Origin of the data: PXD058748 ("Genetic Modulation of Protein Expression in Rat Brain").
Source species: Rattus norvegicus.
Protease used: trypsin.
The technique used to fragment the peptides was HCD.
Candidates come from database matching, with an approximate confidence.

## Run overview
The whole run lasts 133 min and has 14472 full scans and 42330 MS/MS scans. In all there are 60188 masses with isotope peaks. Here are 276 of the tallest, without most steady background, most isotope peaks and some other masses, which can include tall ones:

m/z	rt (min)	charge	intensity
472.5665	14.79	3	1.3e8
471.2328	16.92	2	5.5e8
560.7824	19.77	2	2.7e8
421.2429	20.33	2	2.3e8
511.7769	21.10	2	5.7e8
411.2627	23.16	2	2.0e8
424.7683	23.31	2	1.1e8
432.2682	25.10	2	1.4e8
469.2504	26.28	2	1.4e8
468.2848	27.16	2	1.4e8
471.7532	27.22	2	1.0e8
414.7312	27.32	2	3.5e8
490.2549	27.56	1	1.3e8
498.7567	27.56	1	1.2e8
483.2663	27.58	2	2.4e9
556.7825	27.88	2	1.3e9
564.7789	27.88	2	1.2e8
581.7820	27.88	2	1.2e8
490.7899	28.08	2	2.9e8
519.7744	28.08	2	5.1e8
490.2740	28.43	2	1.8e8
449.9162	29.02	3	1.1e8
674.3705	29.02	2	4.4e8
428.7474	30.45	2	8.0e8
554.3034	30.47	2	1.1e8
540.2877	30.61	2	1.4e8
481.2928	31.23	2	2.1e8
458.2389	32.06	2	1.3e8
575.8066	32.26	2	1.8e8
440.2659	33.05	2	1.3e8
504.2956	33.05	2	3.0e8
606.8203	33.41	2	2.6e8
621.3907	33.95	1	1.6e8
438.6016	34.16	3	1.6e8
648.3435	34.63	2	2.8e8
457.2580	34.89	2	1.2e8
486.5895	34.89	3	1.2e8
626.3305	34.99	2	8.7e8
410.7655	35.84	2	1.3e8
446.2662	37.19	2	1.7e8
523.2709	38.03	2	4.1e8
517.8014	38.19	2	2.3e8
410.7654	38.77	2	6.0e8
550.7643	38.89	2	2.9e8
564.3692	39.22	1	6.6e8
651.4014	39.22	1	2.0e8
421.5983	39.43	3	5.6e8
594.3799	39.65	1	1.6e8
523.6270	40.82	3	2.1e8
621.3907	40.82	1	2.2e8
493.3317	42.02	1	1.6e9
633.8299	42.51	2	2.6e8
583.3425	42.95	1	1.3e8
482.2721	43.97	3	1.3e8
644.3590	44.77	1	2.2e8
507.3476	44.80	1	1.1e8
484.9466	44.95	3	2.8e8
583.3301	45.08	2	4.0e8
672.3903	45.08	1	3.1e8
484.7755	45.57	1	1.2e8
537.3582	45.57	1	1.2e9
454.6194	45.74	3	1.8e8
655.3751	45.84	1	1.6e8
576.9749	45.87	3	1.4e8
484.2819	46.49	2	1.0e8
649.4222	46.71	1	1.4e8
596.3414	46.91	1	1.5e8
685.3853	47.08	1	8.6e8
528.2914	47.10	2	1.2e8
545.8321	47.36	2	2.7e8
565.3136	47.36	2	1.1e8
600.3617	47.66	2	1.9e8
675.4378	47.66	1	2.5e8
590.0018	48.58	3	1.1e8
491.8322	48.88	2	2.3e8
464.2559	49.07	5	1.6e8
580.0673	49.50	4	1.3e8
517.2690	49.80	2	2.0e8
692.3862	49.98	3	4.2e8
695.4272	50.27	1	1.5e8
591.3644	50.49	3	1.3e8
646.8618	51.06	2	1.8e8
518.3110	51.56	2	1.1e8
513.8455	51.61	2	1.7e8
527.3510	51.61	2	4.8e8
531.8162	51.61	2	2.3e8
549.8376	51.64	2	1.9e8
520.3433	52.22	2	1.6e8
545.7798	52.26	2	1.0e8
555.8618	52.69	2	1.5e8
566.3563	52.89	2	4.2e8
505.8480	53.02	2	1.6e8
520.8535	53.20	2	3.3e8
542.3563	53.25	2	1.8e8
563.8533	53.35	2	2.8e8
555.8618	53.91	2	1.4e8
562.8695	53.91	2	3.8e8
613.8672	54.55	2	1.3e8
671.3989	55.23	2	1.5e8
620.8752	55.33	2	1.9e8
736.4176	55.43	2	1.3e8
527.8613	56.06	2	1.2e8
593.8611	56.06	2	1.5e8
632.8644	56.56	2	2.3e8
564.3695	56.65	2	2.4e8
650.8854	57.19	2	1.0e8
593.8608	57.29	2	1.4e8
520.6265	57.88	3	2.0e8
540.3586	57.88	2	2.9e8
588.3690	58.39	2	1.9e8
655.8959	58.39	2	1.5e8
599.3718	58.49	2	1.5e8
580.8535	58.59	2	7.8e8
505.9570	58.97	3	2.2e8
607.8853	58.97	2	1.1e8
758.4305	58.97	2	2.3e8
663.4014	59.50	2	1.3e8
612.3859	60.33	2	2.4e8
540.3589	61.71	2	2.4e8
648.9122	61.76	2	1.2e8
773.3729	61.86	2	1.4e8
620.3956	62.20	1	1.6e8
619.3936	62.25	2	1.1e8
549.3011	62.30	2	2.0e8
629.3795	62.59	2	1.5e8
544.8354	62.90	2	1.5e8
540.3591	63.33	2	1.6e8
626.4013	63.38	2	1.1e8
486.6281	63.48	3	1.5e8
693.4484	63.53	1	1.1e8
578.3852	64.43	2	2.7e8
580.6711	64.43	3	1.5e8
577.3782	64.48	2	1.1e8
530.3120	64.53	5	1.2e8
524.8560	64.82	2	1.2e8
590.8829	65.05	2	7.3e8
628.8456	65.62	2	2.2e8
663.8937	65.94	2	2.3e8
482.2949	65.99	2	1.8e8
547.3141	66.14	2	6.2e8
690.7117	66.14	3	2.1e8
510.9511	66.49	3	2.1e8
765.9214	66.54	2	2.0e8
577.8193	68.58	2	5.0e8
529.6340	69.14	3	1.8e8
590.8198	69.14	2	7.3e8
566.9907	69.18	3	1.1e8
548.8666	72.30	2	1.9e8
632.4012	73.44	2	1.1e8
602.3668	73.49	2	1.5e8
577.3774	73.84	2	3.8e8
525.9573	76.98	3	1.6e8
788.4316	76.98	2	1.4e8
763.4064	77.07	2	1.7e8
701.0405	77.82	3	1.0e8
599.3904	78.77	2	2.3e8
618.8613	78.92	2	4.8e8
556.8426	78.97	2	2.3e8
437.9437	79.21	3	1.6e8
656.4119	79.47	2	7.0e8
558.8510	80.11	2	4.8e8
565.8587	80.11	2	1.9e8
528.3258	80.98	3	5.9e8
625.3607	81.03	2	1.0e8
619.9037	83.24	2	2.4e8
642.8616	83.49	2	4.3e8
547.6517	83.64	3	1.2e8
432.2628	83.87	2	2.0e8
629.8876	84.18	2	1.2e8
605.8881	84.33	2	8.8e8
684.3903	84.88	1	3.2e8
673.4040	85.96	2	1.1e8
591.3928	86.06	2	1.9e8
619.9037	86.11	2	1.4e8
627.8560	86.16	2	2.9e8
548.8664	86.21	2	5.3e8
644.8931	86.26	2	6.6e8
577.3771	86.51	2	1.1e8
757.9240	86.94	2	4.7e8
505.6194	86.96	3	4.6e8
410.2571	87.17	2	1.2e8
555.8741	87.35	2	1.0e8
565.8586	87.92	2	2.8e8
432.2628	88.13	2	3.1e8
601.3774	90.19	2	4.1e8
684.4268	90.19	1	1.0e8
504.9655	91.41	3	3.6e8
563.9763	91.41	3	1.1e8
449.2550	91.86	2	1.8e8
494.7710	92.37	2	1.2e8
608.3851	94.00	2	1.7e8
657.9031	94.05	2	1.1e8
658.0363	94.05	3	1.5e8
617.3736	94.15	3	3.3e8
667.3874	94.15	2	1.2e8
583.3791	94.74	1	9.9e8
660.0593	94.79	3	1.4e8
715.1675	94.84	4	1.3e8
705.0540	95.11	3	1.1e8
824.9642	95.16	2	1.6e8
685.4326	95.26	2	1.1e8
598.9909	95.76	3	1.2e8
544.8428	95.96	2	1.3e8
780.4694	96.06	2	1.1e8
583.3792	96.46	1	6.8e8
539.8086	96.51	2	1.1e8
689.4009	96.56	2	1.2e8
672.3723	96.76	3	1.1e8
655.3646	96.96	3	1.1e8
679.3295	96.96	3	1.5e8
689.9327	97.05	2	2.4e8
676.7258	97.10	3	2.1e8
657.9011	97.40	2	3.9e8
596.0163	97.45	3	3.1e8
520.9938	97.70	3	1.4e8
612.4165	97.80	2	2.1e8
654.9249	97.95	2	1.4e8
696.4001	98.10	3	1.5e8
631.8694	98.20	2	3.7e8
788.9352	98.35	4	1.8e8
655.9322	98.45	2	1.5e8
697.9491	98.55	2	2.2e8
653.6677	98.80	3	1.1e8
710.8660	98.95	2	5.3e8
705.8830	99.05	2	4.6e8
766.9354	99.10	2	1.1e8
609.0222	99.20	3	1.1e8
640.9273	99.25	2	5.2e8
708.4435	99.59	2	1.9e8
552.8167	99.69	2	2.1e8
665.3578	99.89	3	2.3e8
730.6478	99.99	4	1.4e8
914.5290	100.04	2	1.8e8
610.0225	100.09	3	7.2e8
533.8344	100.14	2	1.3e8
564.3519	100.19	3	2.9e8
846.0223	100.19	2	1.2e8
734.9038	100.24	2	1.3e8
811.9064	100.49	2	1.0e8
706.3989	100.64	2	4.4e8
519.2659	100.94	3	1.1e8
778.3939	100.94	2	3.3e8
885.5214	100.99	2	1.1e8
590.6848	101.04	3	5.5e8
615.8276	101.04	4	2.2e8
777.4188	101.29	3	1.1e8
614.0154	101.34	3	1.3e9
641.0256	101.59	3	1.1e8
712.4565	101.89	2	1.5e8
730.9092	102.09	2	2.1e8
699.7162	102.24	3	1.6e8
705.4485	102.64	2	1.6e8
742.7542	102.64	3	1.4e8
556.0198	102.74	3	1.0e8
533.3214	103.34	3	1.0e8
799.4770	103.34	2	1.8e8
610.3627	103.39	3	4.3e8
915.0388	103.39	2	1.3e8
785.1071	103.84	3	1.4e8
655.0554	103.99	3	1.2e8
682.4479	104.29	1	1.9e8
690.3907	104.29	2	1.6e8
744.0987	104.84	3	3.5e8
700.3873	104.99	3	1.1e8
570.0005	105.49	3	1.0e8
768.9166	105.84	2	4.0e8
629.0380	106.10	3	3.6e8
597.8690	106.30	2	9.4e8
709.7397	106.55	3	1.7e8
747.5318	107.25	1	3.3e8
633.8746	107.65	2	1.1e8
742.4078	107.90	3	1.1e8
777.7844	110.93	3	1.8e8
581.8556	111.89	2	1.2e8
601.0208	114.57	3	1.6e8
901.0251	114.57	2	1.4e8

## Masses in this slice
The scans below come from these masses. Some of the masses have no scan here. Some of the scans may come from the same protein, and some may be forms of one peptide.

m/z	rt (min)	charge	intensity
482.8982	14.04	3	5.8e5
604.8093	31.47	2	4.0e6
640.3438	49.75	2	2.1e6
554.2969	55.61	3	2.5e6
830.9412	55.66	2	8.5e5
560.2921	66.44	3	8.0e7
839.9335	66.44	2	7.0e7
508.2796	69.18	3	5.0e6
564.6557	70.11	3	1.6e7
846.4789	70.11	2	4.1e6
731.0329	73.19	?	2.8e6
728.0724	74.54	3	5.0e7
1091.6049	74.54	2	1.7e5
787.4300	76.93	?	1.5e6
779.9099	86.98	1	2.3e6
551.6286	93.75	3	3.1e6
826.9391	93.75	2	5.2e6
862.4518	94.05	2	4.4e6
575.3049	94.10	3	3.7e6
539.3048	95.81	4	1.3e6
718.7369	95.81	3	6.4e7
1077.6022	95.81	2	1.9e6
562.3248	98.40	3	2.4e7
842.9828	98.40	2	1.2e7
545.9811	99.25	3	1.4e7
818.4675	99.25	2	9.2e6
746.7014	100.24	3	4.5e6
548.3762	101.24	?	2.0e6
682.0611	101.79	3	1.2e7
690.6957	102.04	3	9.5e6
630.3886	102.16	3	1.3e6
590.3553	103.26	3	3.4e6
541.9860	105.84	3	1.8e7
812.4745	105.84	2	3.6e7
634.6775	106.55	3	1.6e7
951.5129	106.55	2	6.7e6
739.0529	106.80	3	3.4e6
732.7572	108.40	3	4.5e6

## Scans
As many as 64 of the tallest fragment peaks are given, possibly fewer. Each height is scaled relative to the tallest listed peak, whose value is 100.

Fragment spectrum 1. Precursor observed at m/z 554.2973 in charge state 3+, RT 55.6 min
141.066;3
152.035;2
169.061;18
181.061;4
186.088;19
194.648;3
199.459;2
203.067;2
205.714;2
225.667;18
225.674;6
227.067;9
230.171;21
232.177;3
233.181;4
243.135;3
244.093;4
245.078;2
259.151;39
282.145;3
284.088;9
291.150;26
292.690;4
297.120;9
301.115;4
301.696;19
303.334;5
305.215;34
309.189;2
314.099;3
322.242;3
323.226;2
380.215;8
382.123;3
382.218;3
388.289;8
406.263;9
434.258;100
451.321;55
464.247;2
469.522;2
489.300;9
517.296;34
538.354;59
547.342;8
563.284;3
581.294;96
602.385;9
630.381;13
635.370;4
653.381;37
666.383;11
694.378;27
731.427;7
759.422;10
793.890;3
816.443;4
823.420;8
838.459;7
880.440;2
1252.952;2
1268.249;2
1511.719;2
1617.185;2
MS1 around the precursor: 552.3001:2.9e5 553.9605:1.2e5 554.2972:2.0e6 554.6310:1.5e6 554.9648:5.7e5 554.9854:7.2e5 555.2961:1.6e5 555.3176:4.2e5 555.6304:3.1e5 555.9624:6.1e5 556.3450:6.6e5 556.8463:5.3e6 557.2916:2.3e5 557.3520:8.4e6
Proposed peptide: [TMTpro]-EM[Oxidation]LEGQDSK[TMTpro] (confidence 0.99)
Marked peaks: int(GQ) = 186.088 | int(DS) = 203.067 | int(LE) = 243.135 | int(QD) = 244.093 | int(GQD) = 301.115 | whole tag = 305.215 | y4-H2O++ = 382.218 | a1 = 406.263 | b1 = 434.258 | y1 = 451.321 | b2-CH4SO = 517.296 | y2 = 538.354 | b2-H2O = 563.284 | b2 = 581.294 | b3-CH4SO = 630.381 | y3-H2O = 635.370 | y3 = 653.381 | a3 = 666.383 | b3 = 694.378 | b4-CH4SO = 759.422 | b5-CH4SO = 816.443 | b4 = 823.420 | y5 = 838.459 | b5 = 880.440

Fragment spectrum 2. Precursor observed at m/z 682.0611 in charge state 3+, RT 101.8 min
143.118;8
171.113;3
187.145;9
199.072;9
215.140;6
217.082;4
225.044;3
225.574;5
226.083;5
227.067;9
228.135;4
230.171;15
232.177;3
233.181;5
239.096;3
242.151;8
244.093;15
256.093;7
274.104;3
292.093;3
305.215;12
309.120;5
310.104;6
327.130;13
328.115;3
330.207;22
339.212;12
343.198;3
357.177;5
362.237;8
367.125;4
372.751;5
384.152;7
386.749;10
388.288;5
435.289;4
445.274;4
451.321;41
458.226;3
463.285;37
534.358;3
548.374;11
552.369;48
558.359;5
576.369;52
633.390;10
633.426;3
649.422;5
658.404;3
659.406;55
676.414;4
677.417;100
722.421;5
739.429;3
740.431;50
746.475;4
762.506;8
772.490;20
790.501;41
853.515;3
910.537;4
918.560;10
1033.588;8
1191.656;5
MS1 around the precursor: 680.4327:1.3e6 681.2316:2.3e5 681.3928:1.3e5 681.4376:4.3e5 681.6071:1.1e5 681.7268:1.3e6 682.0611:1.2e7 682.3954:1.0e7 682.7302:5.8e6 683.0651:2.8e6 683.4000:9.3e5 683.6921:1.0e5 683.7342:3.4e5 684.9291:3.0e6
Proposed peptide: [TMTpro]-GTITIQDTGIGMTK[TMTpro] (confidence 0.99)
Marked peaks: int(GI-CO) = 143.118 | int(GI) = 171.113 | int(TI-CO) = 187.145 | int(DT-H2O) = 199.072 | int(TI) = 215.140 | int(DT) = 217.082 | int(GIG) = 228.135 | int(IQ) = 242.151 | int(QD) = 244.093 | int(DTG-H2O) = 256.093 | int(DTG) = 274.104 | whole tag = 305.215 | int(TIQ) = 343.198 | int(IQD) = 357.177 | b1 = 362.237 | a2 = 435.289 | b2-H2O = 445.274 | y1 = 451.321 | int(TIQD) = 458.226 | b2 = 463.285 | y2-H2O = 534.358 | a3 = 548.374 | y2 = 552.369 | b3-H2O = 558.359 | b3 = 576.369 | a4 = 649.422 | b4-H2O = 659.406 | b4 = 677.417 | y4-H2O = 722.421 | y4 = 740.431 | a5 = 762.506 | b5-H2O = 772.490 | b5 = 790.501 | y5 = 853.515 | y6 = 910.537 | b6 = 918.560 | b7 = 1033.588 | b9 = 1191.656

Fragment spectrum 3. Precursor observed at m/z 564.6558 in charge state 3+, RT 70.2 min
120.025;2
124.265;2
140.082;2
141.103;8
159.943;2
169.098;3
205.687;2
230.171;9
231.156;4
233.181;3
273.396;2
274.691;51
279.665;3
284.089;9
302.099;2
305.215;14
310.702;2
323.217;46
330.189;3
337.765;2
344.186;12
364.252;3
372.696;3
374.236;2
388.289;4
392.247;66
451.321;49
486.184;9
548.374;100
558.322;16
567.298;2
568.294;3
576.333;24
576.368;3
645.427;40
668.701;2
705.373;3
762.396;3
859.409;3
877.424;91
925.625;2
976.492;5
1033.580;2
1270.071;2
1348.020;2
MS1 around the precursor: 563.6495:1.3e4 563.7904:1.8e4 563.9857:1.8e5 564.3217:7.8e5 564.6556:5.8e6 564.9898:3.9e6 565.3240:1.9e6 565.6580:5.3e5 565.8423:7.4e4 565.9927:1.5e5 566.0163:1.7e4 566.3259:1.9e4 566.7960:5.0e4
Proposed peptide: [TMTpro]-SPSEGDVAPPK[TMTpro] (confidence 0.99)
Marked peaks: int(AP-CO) = 141.103 | int(AP) = 169.098 | y2++ = 274.691 | int(EGD-H2O) = 284.089 | int(EGD) = 302.099 | whole tag = 305.215 | y3++ = 323.217 | a1 = 364.252 | b1 = 392.247 | y1 = 451.321 | int(PSEGD) = 486.184 | y2 = 548.374 | b3-H2O = 558.322 | b3 = 576.333 | y3 = 645.427 | b4 = 705.373 | b5 = 762.396 | b6-H2O = 859.409 | b6 = 877.424 | b7 = 976.492

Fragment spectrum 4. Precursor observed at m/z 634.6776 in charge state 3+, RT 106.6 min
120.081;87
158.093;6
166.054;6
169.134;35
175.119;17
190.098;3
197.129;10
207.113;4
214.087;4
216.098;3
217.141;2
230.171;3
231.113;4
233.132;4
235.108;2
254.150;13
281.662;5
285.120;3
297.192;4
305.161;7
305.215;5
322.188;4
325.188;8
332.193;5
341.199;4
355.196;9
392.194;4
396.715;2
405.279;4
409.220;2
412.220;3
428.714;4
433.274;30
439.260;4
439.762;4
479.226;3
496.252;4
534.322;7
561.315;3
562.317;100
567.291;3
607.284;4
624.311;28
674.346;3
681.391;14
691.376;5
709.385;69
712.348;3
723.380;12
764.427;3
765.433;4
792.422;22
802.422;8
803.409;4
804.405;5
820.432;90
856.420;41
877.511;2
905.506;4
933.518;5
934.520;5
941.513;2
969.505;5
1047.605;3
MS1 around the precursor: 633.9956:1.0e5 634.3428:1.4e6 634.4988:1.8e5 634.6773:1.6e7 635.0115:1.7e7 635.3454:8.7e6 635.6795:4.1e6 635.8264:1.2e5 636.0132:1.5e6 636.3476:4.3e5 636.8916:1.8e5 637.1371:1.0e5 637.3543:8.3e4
Proposed peptide: [TMTpro]-QEFM[Oxidation]ILPVGASSFR (confidence 0.99)
Marked peaks: Imm-F = 120.081 | y1-NH3 = 158.093 | int(PV-CO) = 169.134 | y1 = 175.119 | int(PV) = 197.129 | int(SF-CO) = 207.113 | int(GAS) = 216.098 | int(SF) = 235.108 | int(PVG) = 254.150 | y2-NH3 = 305.161 | whole tag = 305.215 | y2 = 322.188 | int(PVGA) = 325.188 | y3-NH3 = 392.194 | a1 = 405.279 | y3 = 409.220 | int(PVGAS) = 412.220 | b1 = 433.274 | y4-NH3 = 479.226 | y4 = 496.252 | a2 = 534.322 | b2 = 562.317 | y5 = 567.291 | y6-NH3 = 607.284 | y6 = 624.311 | a3 = 681.391 | b3-H2O = 691.376 | b3 = 709.385 | y7 = 723.380 | b4-CH4SO = 792.422 | y8-H2O = 802.422 | y8-NH3 = 803.409 | y8 = 820.432 | b4 = 856.420 | b5-CH4SO = 905.506 | y9 = 933.518 | y9 13C = 934.520 | a5 = 941.513 | b5 = 969.505

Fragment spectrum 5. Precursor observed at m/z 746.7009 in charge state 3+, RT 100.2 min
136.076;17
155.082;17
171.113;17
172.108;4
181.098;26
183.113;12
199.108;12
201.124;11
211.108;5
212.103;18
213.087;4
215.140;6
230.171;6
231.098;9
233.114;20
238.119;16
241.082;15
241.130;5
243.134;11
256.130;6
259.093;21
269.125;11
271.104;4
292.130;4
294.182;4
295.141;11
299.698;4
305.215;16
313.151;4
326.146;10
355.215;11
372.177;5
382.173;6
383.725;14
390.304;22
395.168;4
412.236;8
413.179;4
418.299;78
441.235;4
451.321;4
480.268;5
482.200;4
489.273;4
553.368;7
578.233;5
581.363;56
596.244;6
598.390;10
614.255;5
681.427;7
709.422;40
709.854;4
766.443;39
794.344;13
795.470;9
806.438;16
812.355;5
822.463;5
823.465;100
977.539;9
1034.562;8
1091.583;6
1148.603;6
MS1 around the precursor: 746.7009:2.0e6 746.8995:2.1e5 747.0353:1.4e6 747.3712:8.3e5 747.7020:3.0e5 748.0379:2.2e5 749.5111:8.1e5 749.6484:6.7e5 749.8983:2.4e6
Proposed peptide: [TMTpro]-LYQGGPGGGGSSGGPTIEEVD (confidence 0.99)
Marked peaks: Imm-Y = 136.076 | int(GP) = 155.082 | int(PT-CO) = 171.113 | int(PT-H2O) = 181.098 | int(PT) = 199.108 | int(GGP) = 212.103 | int(TI) = 215.140 | int(EE-CO) = 231.098 | y2 = 233.114 | int(GPT-H2O) = 238.119 | int(EE-H2O) = 241.082 | int(IE) = 243.134 | int(GPT) = 256.130 | int(EE) = 259.093 | int(GGPG) = 269.125 | int(YQ) = 292.130 | whole tag = 305.215 | int(GGPT) = 313.151 | int(PGGGG) = 326.146 | int(IEE) = 372.177 | a1 = 390.304 | int(PGGGGS) = 413.179 | b1 = 418.299 | int(PTIE) = 441.235 | a2 = 553.368 | b2 = 581.363 | a3 = 681.427 | b3 = 709.422 | b4 = 766.443 | a5 = 795.470 | b5-NH3 = 806.438 | b5 = 823.465 | b7 = 977.539 | b8 = 1034.562 | b9 = 1091.583 | b10 = 1148.603

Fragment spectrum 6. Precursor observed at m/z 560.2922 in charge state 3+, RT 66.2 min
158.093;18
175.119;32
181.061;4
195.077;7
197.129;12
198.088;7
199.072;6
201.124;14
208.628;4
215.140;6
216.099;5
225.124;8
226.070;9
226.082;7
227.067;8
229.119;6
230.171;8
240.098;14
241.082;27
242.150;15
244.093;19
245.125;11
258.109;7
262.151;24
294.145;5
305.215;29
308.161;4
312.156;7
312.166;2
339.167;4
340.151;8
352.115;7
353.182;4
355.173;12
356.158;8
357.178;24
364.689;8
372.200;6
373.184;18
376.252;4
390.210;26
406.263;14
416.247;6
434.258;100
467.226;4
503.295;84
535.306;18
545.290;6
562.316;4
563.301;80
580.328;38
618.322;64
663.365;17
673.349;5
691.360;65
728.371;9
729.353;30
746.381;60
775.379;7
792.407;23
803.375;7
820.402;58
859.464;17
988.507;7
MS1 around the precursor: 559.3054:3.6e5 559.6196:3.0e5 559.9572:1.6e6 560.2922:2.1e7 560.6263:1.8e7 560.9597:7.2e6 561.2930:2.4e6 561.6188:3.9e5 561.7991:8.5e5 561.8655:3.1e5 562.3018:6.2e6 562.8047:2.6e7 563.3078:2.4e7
Proposed peptide: [TMTpro]-EEQELQDIQSR (confidence 0.99)
Marked peaks: y1-NH3 = 158.093 | y1 = 175.119 | int(QS-H2O) = 198.088 | int(DI-CO) = 201.124 | int(QS) = 216.099 | int(DI) = 229.119 | int(EQ-H2O) = 240.098 | int(LQ) = 242.150 | int(QD) = 244.093 | y2-NH3 = 245.125 | int(EQ) = 258.109 | y2 = 262.151 | whole tag = 305.215 | int(LQD) = 357.178 | y6-H2O++ = 364.689 | y3-H2O = 372.200 | y3-NH3 = 373.184 | y3 = 390.210 | a1 = 406.263 | b1 = 434.258 | y4 = 503.295 | a2 = 535.306 | b2-H2O = 545.290 | b2 = 563.301 | y5 = 618.322 | a3 = 663.365 | b3-H2O = 673.349 | b3 = 691.360 | y6-H2O = 728.371 | y6-NH3 = 729.353 | y6 = 746.381 | a4 = 792.407 | b4-NH3 = 803.375 | b4 = 820.402 | y7 = 859.464 | y8 = 988.507

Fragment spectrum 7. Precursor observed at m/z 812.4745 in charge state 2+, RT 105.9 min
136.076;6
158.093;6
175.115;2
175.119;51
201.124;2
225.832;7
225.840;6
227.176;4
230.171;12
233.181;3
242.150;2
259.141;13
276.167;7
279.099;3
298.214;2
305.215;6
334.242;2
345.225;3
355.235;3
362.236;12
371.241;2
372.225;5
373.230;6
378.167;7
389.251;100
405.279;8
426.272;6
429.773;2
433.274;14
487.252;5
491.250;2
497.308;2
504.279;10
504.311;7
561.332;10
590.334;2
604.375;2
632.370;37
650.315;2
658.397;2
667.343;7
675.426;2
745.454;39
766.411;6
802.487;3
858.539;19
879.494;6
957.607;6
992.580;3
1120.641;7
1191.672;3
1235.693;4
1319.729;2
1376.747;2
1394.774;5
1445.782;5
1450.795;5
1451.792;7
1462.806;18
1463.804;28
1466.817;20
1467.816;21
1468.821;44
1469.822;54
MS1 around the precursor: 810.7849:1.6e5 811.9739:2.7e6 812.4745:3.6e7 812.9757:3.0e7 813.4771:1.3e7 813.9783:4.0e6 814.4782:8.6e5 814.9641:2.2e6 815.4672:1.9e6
Proposed peptide: [TMTpro]-GAAGALLVYDITR (confidence 0.99)
Marked peaks: Imm-Y = 136.076 | y1-NH3 = 158.093 | y1 = 175.119 | int(LL) = 227.176 | int(GAL) = 242.150 | y2-NH3 = 259.141 | y2 = 276.167 | int(YD) = 279.099 | int(ALL) = 298.214 | whole tag = 305.215 | a1 = 334.242 | int(GALL) = 355.235 | b1 = 362.236 | y3-H2O = 371.241 | y3-NH3 = 372.225 | int(VYD) = 378.167 | y3 = 389.251 | a2 = 405.279 | b2 = 433.274 | y4-NH3 = 487.252 | int(LVYD) = 491.250 | y4 = 504.279 | b3 = 504.311 | b4 = 561.332 | a5 = 604.375 | b5 = 632.370 | y5-NH3 = 650.315 | y5 = 667.343 | b6 = 745.454 | y6 = 766.411 | b7 = 858.539 | y7 = 879.494 | b8 = 957.607 | y8 = 992.580 | y10 = 1120.641 | y11 = 1191.672 | b10 = 1235.693

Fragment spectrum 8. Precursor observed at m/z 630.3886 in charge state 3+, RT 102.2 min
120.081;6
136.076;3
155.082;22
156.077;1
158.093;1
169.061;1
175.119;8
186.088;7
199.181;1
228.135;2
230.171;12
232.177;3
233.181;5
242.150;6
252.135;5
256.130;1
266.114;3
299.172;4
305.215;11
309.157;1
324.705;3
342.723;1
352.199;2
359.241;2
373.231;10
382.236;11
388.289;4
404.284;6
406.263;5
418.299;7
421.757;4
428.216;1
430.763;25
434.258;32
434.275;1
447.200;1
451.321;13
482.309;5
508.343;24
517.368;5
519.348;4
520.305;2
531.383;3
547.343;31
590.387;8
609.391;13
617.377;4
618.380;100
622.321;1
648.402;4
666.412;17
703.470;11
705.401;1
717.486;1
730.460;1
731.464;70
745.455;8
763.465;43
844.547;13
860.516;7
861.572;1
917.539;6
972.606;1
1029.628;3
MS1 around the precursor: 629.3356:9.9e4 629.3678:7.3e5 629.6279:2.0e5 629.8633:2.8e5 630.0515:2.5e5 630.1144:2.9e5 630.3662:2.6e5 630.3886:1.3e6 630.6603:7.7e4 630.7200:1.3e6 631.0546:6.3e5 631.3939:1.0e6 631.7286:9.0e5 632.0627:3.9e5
Proposed peptide: [TMTpro]-ELAIIQGPPGTGK[TMTpro] (confidence 0.90)
Marked peaks: int(GP) = 155.082 | int(QG-CO) = 158.093 | int(QG) = 186.088 | int(IQ) = 242.150 | int(GPP) = 252.135 | int(PGT) = 256.130 | int(IQG) = 299.172 | whole tag = 305.215 | int(GPPG) = 309.157 | y4-H2O++ = 324.705 | y5-H2O++ = 373.231 | y5++ = 382.236 | a1 = 406.263 | y6-H2O++ = 421.757 | y6++ = 430.763 | b1 = 434.258 | y1 = 451.321 | y2 = 508.343 | a2 = 519.348 | b2 = 547.343 | a3 = 590.387 | y3 = 609.391 | b3 = 618.380 | y4-H2O = 648.402 | y4 = 666.412 | a4 = 703.470 | b4 = 731.464 | y5-H2O = 745.455 | y5 = 763.465 | b5 = 844.547 | y6 = 860.516 | y7 = 917.539 | b6 = 972.606 | b7 = 1029.628

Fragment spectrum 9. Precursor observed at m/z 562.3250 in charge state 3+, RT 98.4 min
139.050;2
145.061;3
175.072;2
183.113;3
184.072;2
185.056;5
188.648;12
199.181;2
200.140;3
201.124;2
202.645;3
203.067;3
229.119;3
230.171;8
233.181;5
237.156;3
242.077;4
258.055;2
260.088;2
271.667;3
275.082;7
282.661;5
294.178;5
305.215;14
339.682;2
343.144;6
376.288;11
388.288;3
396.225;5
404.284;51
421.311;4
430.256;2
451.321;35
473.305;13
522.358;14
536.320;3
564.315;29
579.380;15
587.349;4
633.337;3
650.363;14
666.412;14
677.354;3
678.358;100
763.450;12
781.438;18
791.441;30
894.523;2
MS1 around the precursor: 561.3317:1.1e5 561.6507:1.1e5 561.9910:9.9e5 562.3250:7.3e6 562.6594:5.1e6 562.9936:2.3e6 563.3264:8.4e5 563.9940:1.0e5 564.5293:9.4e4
Proposed peptide: [TMTpro]-VC[Carbamidomethyl]NLIDSGAK[TMTpro] (confidence 0.99)
Marked peaks: int(SG) = 145.061 | int(DS-CO) = 175.072 | int(DS-H2O) = 185.056 | int(ID-CO) = 201.124 | int(DS) = 203.067 | int(ID) = 229.119 | int(DSG-H2O) = 242.077 | int(DSG) = 260.088 | int(C[Carbamidomethyl]N) = 275.082 | whole tag = 305.215 | a1 = 376.288 | b1 = 404.284 | y1 = 451.321 | y2 = 522.358 | a2 = 536.320 | b2 = 564.315 | y3 = 579.380 | a3 = 650.363 | y4 = 666.412 | b3 = 678.358 | a4 = 763.450 | y5 = 781.438 | b4 = 791.441 | y6 = 894.523

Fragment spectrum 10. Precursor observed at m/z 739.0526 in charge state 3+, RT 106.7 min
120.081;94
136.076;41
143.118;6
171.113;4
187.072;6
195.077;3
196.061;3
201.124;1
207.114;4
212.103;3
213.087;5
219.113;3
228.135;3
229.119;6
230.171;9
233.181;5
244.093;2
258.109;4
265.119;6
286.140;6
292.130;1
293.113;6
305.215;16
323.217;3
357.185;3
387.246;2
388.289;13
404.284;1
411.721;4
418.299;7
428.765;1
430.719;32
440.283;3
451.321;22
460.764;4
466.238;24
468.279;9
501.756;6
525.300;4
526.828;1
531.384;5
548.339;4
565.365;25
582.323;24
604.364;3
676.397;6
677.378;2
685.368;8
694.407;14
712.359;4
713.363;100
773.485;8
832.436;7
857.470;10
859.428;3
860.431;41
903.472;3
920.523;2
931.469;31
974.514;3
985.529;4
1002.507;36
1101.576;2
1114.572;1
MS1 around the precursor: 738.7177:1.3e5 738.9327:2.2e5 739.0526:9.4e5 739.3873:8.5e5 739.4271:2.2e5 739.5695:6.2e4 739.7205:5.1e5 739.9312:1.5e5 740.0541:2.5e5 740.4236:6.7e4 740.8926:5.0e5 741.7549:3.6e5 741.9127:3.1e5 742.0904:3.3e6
Proposed peptide: [TMTpro]-YGGMFAAVEGAYENK[TMTpro] (confidence 0.99)
Marked peaks: Imm-F = 120.081 | Imm-Y = 136.076 | int(AV-CO) = 143.118 | int(AV) = 171.113 | int(EG) = 187.072 | int(VE-CO) = 201.124 | int(FA) = 219.113 | int(VE) = 229.119 | int(EN) = 244.093 | int(EGA) = 258.109 | int(YE-CO) = 265.119 | int(VEG) = 286.140 | int(GAY) = 292.130 | int(YE) = 293.113 | whole tag = 305.215 | a1 = 440.283 | y1 = 451.321 | b1 = 468.279 | b2 = 525.300 | y2-NH3 = 548.339 | y2 = 565.365 | b3 = 582.323 | y3-H2O = 676.397 | y3-NH3 = 677.378 | a4 = 685.368 | y3 = 694.407 | b4 = 713.363 | a5 = 832.436 | y4 = 857.470 | b5 = 860.431 | a6 = 903.472 | b6 = 931.469 | a7 = 974.514 | y6 = 985.529 | b7 = 1002.507 | b8 = 1101.576 | y7 = 1114.572

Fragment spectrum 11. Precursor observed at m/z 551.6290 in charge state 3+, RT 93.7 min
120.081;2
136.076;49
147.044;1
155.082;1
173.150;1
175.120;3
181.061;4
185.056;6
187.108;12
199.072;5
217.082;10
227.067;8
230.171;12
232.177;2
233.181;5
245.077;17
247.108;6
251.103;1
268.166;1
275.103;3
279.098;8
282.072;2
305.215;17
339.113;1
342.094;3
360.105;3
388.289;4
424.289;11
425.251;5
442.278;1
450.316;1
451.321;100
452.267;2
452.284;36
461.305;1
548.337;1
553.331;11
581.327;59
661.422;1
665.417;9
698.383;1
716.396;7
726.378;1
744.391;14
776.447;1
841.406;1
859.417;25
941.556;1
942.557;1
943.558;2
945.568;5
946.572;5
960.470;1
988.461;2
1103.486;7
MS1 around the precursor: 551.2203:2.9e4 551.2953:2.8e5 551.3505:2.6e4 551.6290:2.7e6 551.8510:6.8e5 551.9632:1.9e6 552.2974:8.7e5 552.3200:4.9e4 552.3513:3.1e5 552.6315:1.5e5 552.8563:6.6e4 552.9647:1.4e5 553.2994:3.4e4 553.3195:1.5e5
Proposed peptide: [TMTpro]-FEYDEDVK[TMTpro] (confidence 0.99)
Marked peaks: Imm-F = 120.081 | Imm-Y = 136.076 | int(DE-CO) = 217.082 | int(DE-H2O) = 227.067 | int(DE) = 245.077 | int(YD-CO) = 251.103 | int(YD) = 279.098 | whole tag = 305.215 | int(DED-H2O) = 342.094 | int(DED) = 360.105 | a1 = 424.289 | y1 = 451.321 | b1 = 452.284 | a2 = 553.331 | b2 = 581.327 | y3 = 665.417 | a3 = 716.396 | b3-H2O = 726.378 | b3 = 744.391 | y4-H2O = 776.447 | b4-H2O = 841.406 | b4 = 859.417 | a5 = 960.470 | b5 = 988.461 | b6 = 1103.486

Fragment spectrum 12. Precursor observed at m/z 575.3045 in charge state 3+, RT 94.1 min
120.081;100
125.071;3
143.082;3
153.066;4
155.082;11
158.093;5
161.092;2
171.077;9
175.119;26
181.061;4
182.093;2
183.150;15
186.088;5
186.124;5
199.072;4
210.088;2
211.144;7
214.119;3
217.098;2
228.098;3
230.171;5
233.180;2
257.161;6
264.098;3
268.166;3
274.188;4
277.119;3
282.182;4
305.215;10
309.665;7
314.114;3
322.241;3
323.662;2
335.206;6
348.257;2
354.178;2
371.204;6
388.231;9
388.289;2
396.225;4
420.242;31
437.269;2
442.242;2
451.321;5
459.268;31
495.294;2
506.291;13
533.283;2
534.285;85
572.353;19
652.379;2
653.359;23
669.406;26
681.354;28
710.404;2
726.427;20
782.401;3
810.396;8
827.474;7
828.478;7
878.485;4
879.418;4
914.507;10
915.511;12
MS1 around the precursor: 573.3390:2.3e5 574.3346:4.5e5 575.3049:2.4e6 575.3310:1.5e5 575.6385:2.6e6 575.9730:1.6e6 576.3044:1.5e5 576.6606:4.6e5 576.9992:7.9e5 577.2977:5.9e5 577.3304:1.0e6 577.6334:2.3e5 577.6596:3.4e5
Proposed peptide: [TMTpro]-DNFESTGPLANVR (confidence 0.99)
Marked peaks: Imm-F = 120.081 | int(GP) = 155.082 | y1-NH3 = 158.093 | y1 = 175.119 | int(PL-CO) = 183.150 | int(AN) = 186.088 | int(NV-CO) = 186.124 | int(PL) = 211.144 | int(NV) = 214.119 | y2-NH3 = 257.161 | int(GPL) = 268.166 | y2 = 274.188 | int(FE) = 277.119 | int(PLA) = 282.182 | whole tag = 305.215 | y6++ = 335.206 | y3-NH3 = 371.204 | y3 = 388.231 | int(PLAN) = 396.225 | b1 = 420.242 | y4-NH3 = 442.242 | y4 = 459.268 | int(PLANV) = 495.294 | a2 = 506.291 | b2 = 534.285 | y5 = 572.353 | y6-NH3 = 652.379 | a3 = 653.359 | y6 = 669.406 | b3 = 681.354 | y7 = 726.427 | a4 = 782.401 | b4 = 810.396 | y8 = 827.474 | y8 13C = 828.478 | b5-H2O = 879.418 | y9 = 914.507

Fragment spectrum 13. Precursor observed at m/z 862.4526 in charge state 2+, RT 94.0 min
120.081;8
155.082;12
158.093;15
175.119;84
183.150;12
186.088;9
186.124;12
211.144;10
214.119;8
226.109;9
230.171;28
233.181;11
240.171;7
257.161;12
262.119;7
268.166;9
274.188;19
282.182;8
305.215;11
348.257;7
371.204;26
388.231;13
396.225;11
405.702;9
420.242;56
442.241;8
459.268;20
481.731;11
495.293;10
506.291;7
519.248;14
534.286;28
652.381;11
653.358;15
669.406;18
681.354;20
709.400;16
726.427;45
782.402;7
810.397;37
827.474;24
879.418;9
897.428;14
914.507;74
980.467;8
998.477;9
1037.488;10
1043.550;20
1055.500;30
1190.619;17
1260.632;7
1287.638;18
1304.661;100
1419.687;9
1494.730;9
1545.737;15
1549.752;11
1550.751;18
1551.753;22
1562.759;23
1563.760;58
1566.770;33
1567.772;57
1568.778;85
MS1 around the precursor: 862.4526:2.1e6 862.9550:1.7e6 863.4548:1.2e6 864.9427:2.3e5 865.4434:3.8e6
Same neutral mass as scan 12, in a different charge state and at about the same time. Shared peaks include that scan's y1, y2, y3, y4, y6, y7, y8 and y9.
Proposed peptide: [TMTpro]-DNFESTGPLANVR (confidence 0.99)
Marked peaks: Imm-F = 120.081 | int(GP) = 155.082 | y1-NH3 = 158.093 | y1 = 175.119 | int(PL-CO) = 183.150 | int(AN) = 186.088 | int(NV-CO) = 186.124 | int(PL) = 211.144 | int(NV) = 214.119 | y2-NH3 = 257.161 | int(NF) = 262.119 | int(GPL) = 268.166 | y2 = 274.188 | int(PLA) = 282.182 | whole tag = 305.215 | y3-NH3 = 371.204 | y3 = 388.231 | int(PLAN) = 396.225 | b1 = 420.242 | y4-NH3 = 442.241 | y4 = 459.268 | int(PLANV) = 495.293 | a2 = 506.291 | b2 = 534.286 | y6-NH3 = 652.381 | a3 = 653.358 | y6 = 669.406 | b3 = 681.354 | y7-NH3 = 709.400 | y7 = 726.427 | a4 = 782.402 | b4 = 810.397 | y8 = 827.474 | b5-H2O = 879.418 | b5 = 897.428 | y9 = 914.507 | b6-H2O = 980.467 | b6 = 998.477 | b7-H2O = 1037.488 | y10 = 1043.550 | b7 = 1055.500 | y11 = 1190.619 | y12-NH3 = 1287.638 | y12 = 1304.661

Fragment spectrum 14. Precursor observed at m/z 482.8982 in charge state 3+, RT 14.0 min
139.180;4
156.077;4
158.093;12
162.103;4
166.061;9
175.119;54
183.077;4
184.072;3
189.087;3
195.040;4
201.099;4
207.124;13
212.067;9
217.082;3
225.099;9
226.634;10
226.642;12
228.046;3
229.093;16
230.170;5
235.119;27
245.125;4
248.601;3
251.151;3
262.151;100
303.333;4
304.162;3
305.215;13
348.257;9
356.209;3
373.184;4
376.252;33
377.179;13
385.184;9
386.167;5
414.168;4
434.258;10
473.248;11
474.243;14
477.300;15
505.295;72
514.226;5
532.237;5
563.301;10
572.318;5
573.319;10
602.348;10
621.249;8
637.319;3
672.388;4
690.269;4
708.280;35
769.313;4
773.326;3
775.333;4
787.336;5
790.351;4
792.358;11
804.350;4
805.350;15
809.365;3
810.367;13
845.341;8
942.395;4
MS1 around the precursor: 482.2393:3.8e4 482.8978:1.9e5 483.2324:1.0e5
Proposed peptide: [TMTpro]-AEPHSEDDSR (confidence 0.99)
Marked peaks: y1-NH3 = 158.093 | y1 = 175.119 | int(SE-CO) = 189.087 | int(PH-CO) = 207.124 | int(SE) = 217.082 | int(HS) = 225.099 | int(PH) = 235.119 | y2-NH3 = 245.125 | y2 = 262.151 | whole tag = 305.215 | a1 = 348.257 | b1 = 376.252 | y3 = 377.179 | y7-H2O++ = 414.168 | a2 = 477.300 | b2 = 505.295 | b3 = 602.348 | y5 = 621.249 | y6-H2O = 690.269 | y6 = 708.280 | y7 = 845.341 | y8 = 942.395

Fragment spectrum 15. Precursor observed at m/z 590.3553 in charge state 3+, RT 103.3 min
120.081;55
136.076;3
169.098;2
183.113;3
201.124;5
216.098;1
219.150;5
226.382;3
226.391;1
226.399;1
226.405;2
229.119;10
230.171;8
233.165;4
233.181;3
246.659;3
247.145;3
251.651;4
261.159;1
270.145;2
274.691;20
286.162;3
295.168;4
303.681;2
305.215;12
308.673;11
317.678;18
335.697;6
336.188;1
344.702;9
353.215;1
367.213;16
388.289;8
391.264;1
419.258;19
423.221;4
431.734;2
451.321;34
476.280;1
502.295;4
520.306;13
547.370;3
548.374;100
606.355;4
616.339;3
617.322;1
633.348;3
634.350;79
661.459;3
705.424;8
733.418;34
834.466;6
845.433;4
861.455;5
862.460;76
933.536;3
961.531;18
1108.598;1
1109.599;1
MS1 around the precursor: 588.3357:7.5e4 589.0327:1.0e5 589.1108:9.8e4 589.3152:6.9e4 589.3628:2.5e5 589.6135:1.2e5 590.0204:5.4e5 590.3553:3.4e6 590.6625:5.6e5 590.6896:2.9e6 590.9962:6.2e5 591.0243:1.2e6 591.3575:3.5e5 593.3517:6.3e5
Proposed peptide: [TMTpro]-NTNVEVFLPK[TMTpro] (confidence 0.99)
Marked peaks: Imm-F = 120.081 | int(VE-CO) = 201.124 | int(TN) = 216.098 | int(VF-CO) = 219.150 | int(VE) = 229.119 | int(FL-CO) = 233.165 | int(VF) = 247.145 | int(FL) = 261.159 | y2++ = 274.691 | whole tag = 305.215 | a1 = 391.264 | b1 = 419.258 | y1 = 451.321 | b2-H2O = 502.295 | b2 = 520.306 | y2 = 548.374 | a3 = 606.355 | b3-H2O = 616.339 | b3-NH3 = 617.322 | b3 = 634.350 | y3 = 661.459 | a4 = 705.424 | b4 = 733.418 | a5 = 834.466 | b5-NH3 = 845.433 | b5 = 862.460 | a6 = 933.536 | b6 = 961.531 | b7 = 1108.598 | b7 13C = 1109.599

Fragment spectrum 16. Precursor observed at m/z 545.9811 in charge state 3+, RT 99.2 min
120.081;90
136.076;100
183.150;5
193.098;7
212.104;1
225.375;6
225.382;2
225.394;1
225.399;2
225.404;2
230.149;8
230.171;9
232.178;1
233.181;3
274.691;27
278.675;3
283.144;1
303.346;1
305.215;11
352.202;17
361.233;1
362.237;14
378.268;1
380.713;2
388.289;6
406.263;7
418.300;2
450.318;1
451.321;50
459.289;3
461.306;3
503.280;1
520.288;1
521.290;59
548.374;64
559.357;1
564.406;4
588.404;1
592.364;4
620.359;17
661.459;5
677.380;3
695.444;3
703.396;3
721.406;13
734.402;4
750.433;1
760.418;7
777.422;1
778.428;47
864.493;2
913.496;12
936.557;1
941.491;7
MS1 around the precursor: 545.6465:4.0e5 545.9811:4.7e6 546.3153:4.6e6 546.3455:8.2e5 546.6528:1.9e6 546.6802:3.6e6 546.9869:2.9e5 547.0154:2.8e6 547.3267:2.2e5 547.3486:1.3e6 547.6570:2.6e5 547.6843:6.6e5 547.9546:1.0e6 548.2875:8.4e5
Proposed peptide: [TMTpro]-TDVTGYFPK[TMTpro] (confidence 0.99)
Marked peaks: Imm-F = 120.081 | Imm-Y = 136.076 | y2++ = 274.691 | whole tag = 305.215 | a1 = 378.268 | b1 = 406.263 | y1 = 451.321 | b2-H2O = 503.280 | b2 = 521.290 | y2 = 548.374 | a3 = 592.364 | b3 = 620.359 | y3 = 695.444 | b4-H2O = 703.396 | b4 = 721.406 | a5 = 750.433 | b5-H2O = 760.418 | b5 = 778.428 | a6 = 913.496 | b6 = 941.491

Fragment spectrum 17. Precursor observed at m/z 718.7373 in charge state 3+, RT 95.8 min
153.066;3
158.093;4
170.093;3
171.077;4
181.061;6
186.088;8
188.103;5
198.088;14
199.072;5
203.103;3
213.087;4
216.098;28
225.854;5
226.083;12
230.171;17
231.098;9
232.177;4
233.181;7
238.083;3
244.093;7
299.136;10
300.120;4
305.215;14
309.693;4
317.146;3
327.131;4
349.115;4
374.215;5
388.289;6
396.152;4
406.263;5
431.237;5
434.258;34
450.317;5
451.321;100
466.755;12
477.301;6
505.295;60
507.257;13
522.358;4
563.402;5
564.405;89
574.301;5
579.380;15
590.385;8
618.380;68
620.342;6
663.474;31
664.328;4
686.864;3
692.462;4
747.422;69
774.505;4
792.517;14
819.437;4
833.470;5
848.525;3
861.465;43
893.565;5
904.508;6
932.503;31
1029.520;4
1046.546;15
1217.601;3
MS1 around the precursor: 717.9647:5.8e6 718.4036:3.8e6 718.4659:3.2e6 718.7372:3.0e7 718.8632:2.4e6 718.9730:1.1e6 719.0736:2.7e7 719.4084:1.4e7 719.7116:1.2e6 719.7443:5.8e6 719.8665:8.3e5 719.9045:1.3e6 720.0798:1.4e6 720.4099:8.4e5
Proposed peptide: [TMTpro]-EALENANTNTEVLK[TMTpro] (confidence 0.99)
Marked peaks: int(NA-CO) = 158.093 | int(NA) = 186.088 | int(NT-CO) = 188.103 | int(NT-H2O) = 198.088 | int(TE-CO) = 203.103 | int(TE-H2O) = 213.087 | int(NT) = 216.098 | int(EN-H2O) = 226.083 | int(TE) = 231.098 | int(EN) = 244.093 | int(TNT-H2O) = 299.136 | whole tag = 305.215 | int(TNT) = 317.146 | a1 = 406.263 | b1 = 434.258 | y1 = 451.321 | a2 = 477.301 | b2 = 505.295 | y2 = 564.405 | a3 = 590.385 | b3 = 618.380 | y3 = 663.474 | b4 = 747.422 | y4-H2O = 774.505 | y4 = 792.517 | a5 = 833.470 | b5 = 861.465 | y5 = 893.565 | a6 = 904.508 | b6 = 932.503 | b7-NH3 = 1029.520 | b7 = 1046.546

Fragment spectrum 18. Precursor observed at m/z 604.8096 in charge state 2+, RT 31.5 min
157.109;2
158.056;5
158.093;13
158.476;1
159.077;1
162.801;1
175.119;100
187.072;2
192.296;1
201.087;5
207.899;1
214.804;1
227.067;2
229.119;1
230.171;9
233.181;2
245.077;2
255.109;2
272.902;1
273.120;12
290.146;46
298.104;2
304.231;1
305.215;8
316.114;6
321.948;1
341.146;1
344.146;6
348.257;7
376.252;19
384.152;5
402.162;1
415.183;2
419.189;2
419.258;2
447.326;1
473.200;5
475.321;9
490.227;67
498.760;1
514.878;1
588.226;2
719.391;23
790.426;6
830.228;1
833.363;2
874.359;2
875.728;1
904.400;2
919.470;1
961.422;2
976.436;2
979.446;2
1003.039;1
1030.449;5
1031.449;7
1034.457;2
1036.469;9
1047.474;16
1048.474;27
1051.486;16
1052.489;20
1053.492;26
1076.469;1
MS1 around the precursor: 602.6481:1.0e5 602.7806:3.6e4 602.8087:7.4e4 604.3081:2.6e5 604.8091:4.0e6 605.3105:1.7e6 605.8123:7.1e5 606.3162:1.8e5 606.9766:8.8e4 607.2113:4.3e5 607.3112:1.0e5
Proposed peptide: [TMTpro]-AVEDAEDR (confidence 0.99)
Marked peaks: y1-H2O = 157.109 | y1-NH3 = 158.093 | int(DA-CO) = 159.077 | y1 = 175.119 | int(DA) = 187.072 | int(AE) = 201.087 | int(ED-H2O) = 227.067 | int(VE) = 229.119 | int(ED) = 245.077 | y2-NH3 = 273.120 | y2 = 290.146 | int(EDA-H2O) = 298.104 | whole tag = 305.215 | int(EDA) = 316.114 | int(VED) = 344.146 | a1 = 348.257 | b1 = 376.252 | y3-NH3 = 402.162 | int(VEDA) = 415.183 | y3 = 419.189 | a2 = 447.326 | y4-NH3 = 473.200 | b2 = 475.321 | y4 = 490.227 | y5-NH3 = 588.226 | b4 = 719.391 | b5 = 790.426 | y7 = 833.363 | b6 = 919.470

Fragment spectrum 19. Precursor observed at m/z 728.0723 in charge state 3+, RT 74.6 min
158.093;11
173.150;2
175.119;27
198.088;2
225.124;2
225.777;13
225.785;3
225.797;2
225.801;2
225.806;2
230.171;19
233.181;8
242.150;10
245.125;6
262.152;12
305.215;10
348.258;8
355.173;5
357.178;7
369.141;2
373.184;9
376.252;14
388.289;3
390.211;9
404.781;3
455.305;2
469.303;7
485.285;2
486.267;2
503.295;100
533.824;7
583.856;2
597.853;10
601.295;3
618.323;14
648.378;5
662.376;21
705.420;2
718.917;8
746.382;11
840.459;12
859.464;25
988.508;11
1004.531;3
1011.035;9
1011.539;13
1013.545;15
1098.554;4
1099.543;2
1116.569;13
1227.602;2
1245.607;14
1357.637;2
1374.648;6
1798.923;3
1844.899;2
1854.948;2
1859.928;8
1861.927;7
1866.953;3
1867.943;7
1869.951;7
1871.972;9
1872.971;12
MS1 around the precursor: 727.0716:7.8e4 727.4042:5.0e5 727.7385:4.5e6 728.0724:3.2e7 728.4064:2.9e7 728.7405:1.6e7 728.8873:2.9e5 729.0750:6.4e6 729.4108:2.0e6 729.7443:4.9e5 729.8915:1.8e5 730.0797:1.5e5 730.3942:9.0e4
Against scan 6, this peptide measures about 503.34 Da heavier. Shared peaks include scan 6's y1, y2, y3, y4, y5, y6, y7 and y8.
Proposed peptide: [TMTpro]-AK[TMTpro]EEQELQDIQSR (confidence 0.99)
Marked peaks: y1-NH3 = 158.093 | y1 = 175.119 | int(LQ) = 242.150 | y2-NH3 = 245.125 | y2 = 262.152 | whole tag = 305.215 | a1 = 348.258 | int(LQD) = 357.178 | y3-NH3 = 373.184 | b1 = 376.252 | y3 = 390.211 | b2++ = 404.781 | b3++ = 469.303 | y4-H2O = 485.285 | y4-NH3 = 486.267 | y4 = 503.295 | b4++ = 533.824 | b5++ = 597.853 | y5-NH3 = 601.295 | y5 = 618.323 | b6++ = 662.376 | b7++ = 718.917 | y6 = 746.382 | b9++ = 840.459 | y7 = 859.464 | y8 = 988.508 | y9-H2O = 1098.554 | y9-NH3 = 1099.543 | y9 = 1116.569 | y10-H2O = 1227.602 | y10 = 1245.607 | y11-NH3 = 1357.637 | y11 = 1374.648

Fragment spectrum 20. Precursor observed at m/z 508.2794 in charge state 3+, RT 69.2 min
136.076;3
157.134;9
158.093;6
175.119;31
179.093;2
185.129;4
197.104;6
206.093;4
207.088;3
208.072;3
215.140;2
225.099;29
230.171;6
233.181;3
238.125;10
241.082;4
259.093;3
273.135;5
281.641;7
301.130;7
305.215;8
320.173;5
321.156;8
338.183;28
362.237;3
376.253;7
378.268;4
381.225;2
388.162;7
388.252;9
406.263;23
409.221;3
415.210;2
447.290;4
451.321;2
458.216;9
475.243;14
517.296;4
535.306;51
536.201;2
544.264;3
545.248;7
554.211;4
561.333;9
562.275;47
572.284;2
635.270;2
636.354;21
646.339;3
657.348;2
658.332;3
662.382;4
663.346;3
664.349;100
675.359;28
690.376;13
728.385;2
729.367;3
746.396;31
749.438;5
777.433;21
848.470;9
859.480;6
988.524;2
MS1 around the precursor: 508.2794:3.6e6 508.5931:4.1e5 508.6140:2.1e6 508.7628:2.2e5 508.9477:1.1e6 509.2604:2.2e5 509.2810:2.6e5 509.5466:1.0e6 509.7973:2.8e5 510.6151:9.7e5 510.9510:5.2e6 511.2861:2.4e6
Proposed peptide: [TMTpro]-TEELALSHYR (confidence 0.99)
Marked peaks: Imm-Y = 136.076 | int(LA-CO) = 157.134 | y1-NH3 = 158.093 | y1 = 175.119 | int(LA) = 185.129 | int(SH-CO) = 197.104 | int(SH-H2O) = 207.088 | int(SH) = 225.099 | y3++ = 238.125 | int(EE-H2O) = 241.082 | int(EE) = 259.093 | int(HY-CO) = 273.135 | y4++ = 281.641 | int(HY) = 301.130 | whole tag = 305.215 | y2-H2O = 320.173 | y2-NH3 = 321.156 | y2 = 338.183 | a1 = 378.268 | int(SHY) = 388.162 | b1 = 406.263 | int(ALSH) = 409.221 | y3-NH3 = 458.216 | y3 = 475.243 | b2-H2O = 517.296 | b2 = 535.306 | y4-H2O = 544.264 | y4-NH3 = 545.248 | y4 = 562.275 | a3 = 636.354 | b3-H2O = 646.339 | y5-H2O = 657.348 | y5-NH3 = 658.332 | b3 = 664.349 | y5 = 675.359 | y6-H2O = 728.385 | y6-NH3 = 729.367 | y6 = 746.396 | a4 = 749.438 | b4 = 777.433 | b5 = 848.470 | y7 = 859.480 | y8 = 988.524

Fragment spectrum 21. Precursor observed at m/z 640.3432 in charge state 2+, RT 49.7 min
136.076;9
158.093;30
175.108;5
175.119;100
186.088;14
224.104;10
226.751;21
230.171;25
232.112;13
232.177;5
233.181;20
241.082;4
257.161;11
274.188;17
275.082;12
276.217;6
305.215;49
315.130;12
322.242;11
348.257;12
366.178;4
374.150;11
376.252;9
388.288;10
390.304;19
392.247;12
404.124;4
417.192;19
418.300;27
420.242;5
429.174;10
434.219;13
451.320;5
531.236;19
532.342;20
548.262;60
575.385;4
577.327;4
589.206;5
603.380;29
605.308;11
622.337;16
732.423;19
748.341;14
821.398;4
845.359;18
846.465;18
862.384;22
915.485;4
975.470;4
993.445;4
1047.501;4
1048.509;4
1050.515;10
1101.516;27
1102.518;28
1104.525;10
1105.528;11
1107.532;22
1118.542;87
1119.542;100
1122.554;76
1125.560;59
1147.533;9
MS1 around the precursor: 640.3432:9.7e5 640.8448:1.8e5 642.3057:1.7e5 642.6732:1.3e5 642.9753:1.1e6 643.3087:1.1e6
Proposed peptide: [TMTpro]-INAENC[Carbamidomethyl]VR (confidence 0.99)
Marked peaks: y1-NH3 = 158.093 | y1 = 175.119 | y2-NH3 = 257.161 | y2 = 274.188 | whole tag = 305.215 | int(NAE) = 315.130 | int(NC[Carbamidomethyl]V) = 374.150 | a1 = 390.304 | int(ENC[Carbamidomethyl]) = 404.124 | y3-NH3 = 417.192 | b1 = 418.300 | int(NAEN) = 429.174 | y3 = 434.219 | y4-NH3 = 531.236 | b2 = 532.342 | y4 = 548.262 | a3 = 575.385 | b3 = 603.380 | b4 = 732.423 | y6 = 748.341 | y7-NH3 = 845.359 | b5 = 846.465 | y7 = 862.384

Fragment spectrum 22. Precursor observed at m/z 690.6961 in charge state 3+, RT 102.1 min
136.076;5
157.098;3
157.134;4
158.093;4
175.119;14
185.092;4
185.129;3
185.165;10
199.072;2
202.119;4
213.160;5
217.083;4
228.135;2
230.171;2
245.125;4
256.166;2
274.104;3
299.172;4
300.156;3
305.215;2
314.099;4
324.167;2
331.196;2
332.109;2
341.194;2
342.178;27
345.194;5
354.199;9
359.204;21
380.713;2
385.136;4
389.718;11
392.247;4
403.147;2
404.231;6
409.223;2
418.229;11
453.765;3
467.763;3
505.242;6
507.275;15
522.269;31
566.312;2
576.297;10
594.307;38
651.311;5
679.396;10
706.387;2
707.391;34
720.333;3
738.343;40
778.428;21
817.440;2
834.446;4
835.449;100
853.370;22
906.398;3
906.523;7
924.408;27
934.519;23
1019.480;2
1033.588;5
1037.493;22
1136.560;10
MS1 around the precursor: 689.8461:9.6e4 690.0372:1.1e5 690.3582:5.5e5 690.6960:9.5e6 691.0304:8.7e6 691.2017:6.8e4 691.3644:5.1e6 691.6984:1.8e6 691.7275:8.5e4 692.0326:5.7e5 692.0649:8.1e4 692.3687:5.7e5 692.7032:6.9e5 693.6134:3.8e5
Proposed peptide: [TMTpro]-SDSLAGVVIADSEYPSR (confidence 0.99)
Marked peaks: Imm-Y = 136.076 | int(GV) = 157.098 | int(LA-CO) = 157.134 | y1-NH3 = 158.093 | y1 = 175.119 | int(PS) = 185.092 | int(LA) = 185.129 | int(VI-CO) = 185.165 | int(SE-H2O) = 199.072 | int(VI) = 213.160 | int(SE) = 217.083 | int(AGV) = 228.135 | y2-NH3 = 245.125 | int(GVV) = 256.166 | int(ADS) = 274.104 | int(IAD) = 300.156 | whole tag = 305.215 | int(DSE-H2O) = 314.099 | int(DSE) = 332.109 | y3-H2O = 341.194 | y3-NH3 = 342.178 | y3 = 359.204 | b1 = 392.247 | int(ADSE) = 403.147 | y4-NH3 = 505.242 | b2 = 507.275 | y4 = 522.269 | a3 = 566.312 | b3-H2O = 576.297 | b3 = 594.307 | y5 = 651.311 | a4 = 679.396 | b4 = 707.391 | y6-H2O = 720.333 | y6 = 738.343 | b5 = 778.428 | b6-H2O = 817.440 | b6 = 835.449 | y7 = 853.370 | y8-H2O = 906.398 | a7 = 906.523 | y8 = 924.408 | b7 = 934.519 | y9-H2O = 1019.480 | b8 = 1033.588 | y9 = 1037.493 | y10 = 1136.560

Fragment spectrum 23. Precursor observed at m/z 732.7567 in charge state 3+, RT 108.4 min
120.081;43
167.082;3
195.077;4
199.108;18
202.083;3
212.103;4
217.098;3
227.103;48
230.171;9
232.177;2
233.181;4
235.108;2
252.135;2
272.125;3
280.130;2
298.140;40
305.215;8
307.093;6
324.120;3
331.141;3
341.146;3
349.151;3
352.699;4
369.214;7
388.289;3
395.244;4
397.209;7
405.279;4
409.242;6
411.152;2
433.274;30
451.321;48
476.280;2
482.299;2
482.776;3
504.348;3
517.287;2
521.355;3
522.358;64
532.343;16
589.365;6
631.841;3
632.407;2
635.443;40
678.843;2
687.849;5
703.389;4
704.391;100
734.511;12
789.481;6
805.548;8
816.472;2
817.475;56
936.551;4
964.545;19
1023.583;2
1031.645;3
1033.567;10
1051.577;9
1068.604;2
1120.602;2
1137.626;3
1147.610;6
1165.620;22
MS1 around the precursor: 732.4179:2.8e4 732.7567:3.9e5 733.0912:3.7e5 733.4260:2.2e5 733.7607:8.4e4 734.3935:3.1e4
Proposed peptide: [TMTpro]-QVGDIFSNPEAVLAK[TMTpro] (confidence 0.99)
Marked peaks: Imm-F = 120.081 | int(PE-CO) = 199.108 | int(SN) = 202.083 | int(NP) = 212.103 | int(FS-H2O) = 217.098 | int(PE) = 227.103 | int(FS) = 235.108 | int(VGD) = 272.125 | int(PEA-H2O) = 280.130 | int(PEA) = 298.140 | whole tag = 305.215 | int(FSN-H2O) = 331.141 | int(NPE) = 341.146 | int(FSN) = 349.151 | int(PEAV) = 397.209 | a1 = 405.279 | b1 = 433.274 | y1 = 451.321 | a2 = 504.348 | y2 = 522.358 | b2 = 532.343 | b3 = 589.365 | y3 = 635.443 | b4 = 704.391 | y4 = 734.511 | a5 = 789.481 | y5 = 805.548 | b5 = 817.475 | a6 = 936.551 | b6 = 964.545 | a7 = 1023.583 | y7 = 1031.645 | b7-H2O = 1033.567 | b7 = 1051.577 | a8 = 1137.626 | b8-H2O = 1147.610 | b8 = 1165.620

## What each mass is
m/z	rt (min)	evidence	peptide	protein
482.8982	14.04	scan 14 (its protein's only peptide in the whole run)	[TMTpro]-AEPHSEDDSR	Samd14 (rests on one peptide)
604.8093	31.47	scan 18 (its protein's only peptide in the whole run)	[TMTpro]-AVEDAEDR	Sppl2a (rests on one peptide)
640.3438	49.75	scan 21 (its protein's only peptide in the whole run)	[TMTpro]-INAENC[Carbamidomethyl]VR	Kbtbd2 (rests on one peptide)
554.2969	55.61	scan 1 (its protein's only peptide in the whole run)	[TMTpro]-EM[Oxidation]LEGQDSK[TMTpro]	Wdr37 (rests on one peptide)
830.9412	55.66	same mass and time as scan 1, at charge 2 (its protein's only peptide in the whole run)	[TMTpro]-EM[Oxidation]LEGQDSK[TMTpro]	Wdr37 (rests on one peptide)
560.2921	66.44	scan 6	[TMTpro]-EEQELQDIQSR	RCG49687, isoform CRA_e (A6K2I5)
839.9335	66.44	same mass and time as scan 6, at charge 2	[TMTpro]-EEQELQDIQSR	RCG49687, isoform CRA_e (A6K2I5)
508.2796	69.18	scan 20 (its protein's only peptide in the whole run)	[TMTpro]-TEELALSHYR	Vipas39 (rests on one peptide)
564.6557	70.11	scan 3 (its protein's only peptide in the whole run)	[TMTpro]-SPSEGDVAPPK[TMTpro]	Cracdl (rests on one peptide)
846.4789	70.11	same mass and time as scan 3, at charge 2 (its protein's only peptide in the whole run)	[TMTpro]-SPSEGDVAPPK[TMTpro]	Cracdl (rests on one peptide)
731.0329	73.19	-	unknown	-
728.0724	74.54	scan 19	[TMTpro]-AK[TMTpro]EEQELQDIQSR	RCG49687, isoform CRA_e (A6K2I5)
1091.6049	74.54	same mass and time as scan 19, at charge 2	[TMTpro]-AK[TMTpro]EEQELQDIQSR	RCG49687, isoform CRA_e (A6K2I5)
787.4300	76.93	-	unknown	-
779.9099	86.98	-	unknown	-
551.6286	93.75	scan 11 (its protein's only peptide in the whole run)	[TMTpro]-FEYDEDVK[TMTpro]	Usp5 (rests on one peptide)
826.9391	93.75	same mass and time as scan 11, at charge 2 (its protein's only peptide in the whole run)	[TMTpro]-FEYDEDVK[TMTpro]	Usp5 (rests on one peptide)
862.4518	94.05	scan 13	[TMTpro]-DNFESTGPLANVR	Nos1
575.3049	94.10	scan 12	[TMTpro]-DNFESTGPLANVR	Nos1
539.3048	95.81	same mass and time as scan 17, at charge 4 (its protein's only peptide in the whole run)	[TMTpro]-EALENANTNTEVLK[TMTpro]	Chmp4b (rests on one peptide)
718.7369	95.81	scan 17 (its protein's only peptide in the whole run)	[TMTpro]-EALENANTNTEVLK[TMTpro]	Chmp4b (rests on one peptide)
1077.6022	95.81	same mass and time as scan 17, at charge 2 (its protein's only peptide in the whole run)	[TMTpro]-EALENANTNTEVLK[TMTpro]	Chmp4b (rests on one peptide)
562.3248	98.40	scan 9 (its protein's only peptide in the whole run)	[TMTpro]-VC[Carbamidomethyl]NLIDSGAK[TMTpro]	Aldh6a1 (rests on one peptide)
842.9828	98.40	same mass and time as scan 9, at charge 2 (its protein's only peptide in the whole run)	[TMTpro]-VC[Carbamidomethyl]NLIDSGAK[TMTpro]	Aldh6a1 (rests on one peptide)
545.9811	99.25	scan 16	[TMTpro]-TDVTGYFPK[TMTpro]	Gaa
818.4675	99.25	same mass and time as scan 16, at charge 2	[TMTpro]-TDVTGYFPK[TMTpro]	Gaa
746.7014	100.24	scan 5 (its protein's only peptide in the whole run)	[TMTpro]-LYQGGPGGGGSSGGPTIEEVD	Hspa2 (rests on one peptide)
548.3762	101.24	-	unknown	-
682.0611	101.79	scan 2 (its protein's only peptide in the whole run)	[TMTpro]-GTITIQDTGIGMTK[TMTpro]	Trap1 (rests on one peptide)
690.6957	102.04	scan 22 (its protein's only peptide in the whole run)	[TMTpro]-SDSLAGVVIADSEYPSR	Ykt6 (rests on one peptide)
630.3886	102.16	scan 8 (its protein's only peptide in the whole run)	[TMTpro]-ELAIIQGPPGTGK[TMTpro]	Znfx1 (rests on one peptide)
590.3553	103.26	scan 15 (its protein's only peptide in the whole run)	[TMTpro]-NTNVEVFLPK[TMTpro]	Serpinb9 (rests on one peptide)
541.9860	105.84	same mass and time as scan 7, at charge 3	[TMTpro]-GAAGALLVYDITR	Rab2a
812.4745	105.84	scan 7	[TMTpro]-GAAGALLVYDITR	Rab2a
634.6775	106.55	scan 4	[TMTpro]-QEFM[Oxidation]ILPVGASSFR	Eno1
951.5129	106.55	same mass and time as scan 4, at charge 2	[TMTpro]-QEFM[Oxidation]ILPVGASSFR	Eno1
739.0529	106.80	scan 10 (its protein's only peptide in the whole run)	[TMTpro]-YGGMFAAVEGAYENK[TMTpro]	Crmp1 (rests on one peptide)
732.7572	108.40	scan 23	[TMTpro]-QVGDIFSNPEAVLAK[TMTpro]	Exoc5

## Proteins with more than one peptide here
- Scans 6 and 19: 2 peptides of RCG49687, isoform CRA_e (rCG_49687, A6K2I5). These scans cover residues 195-207 of its 216 residues.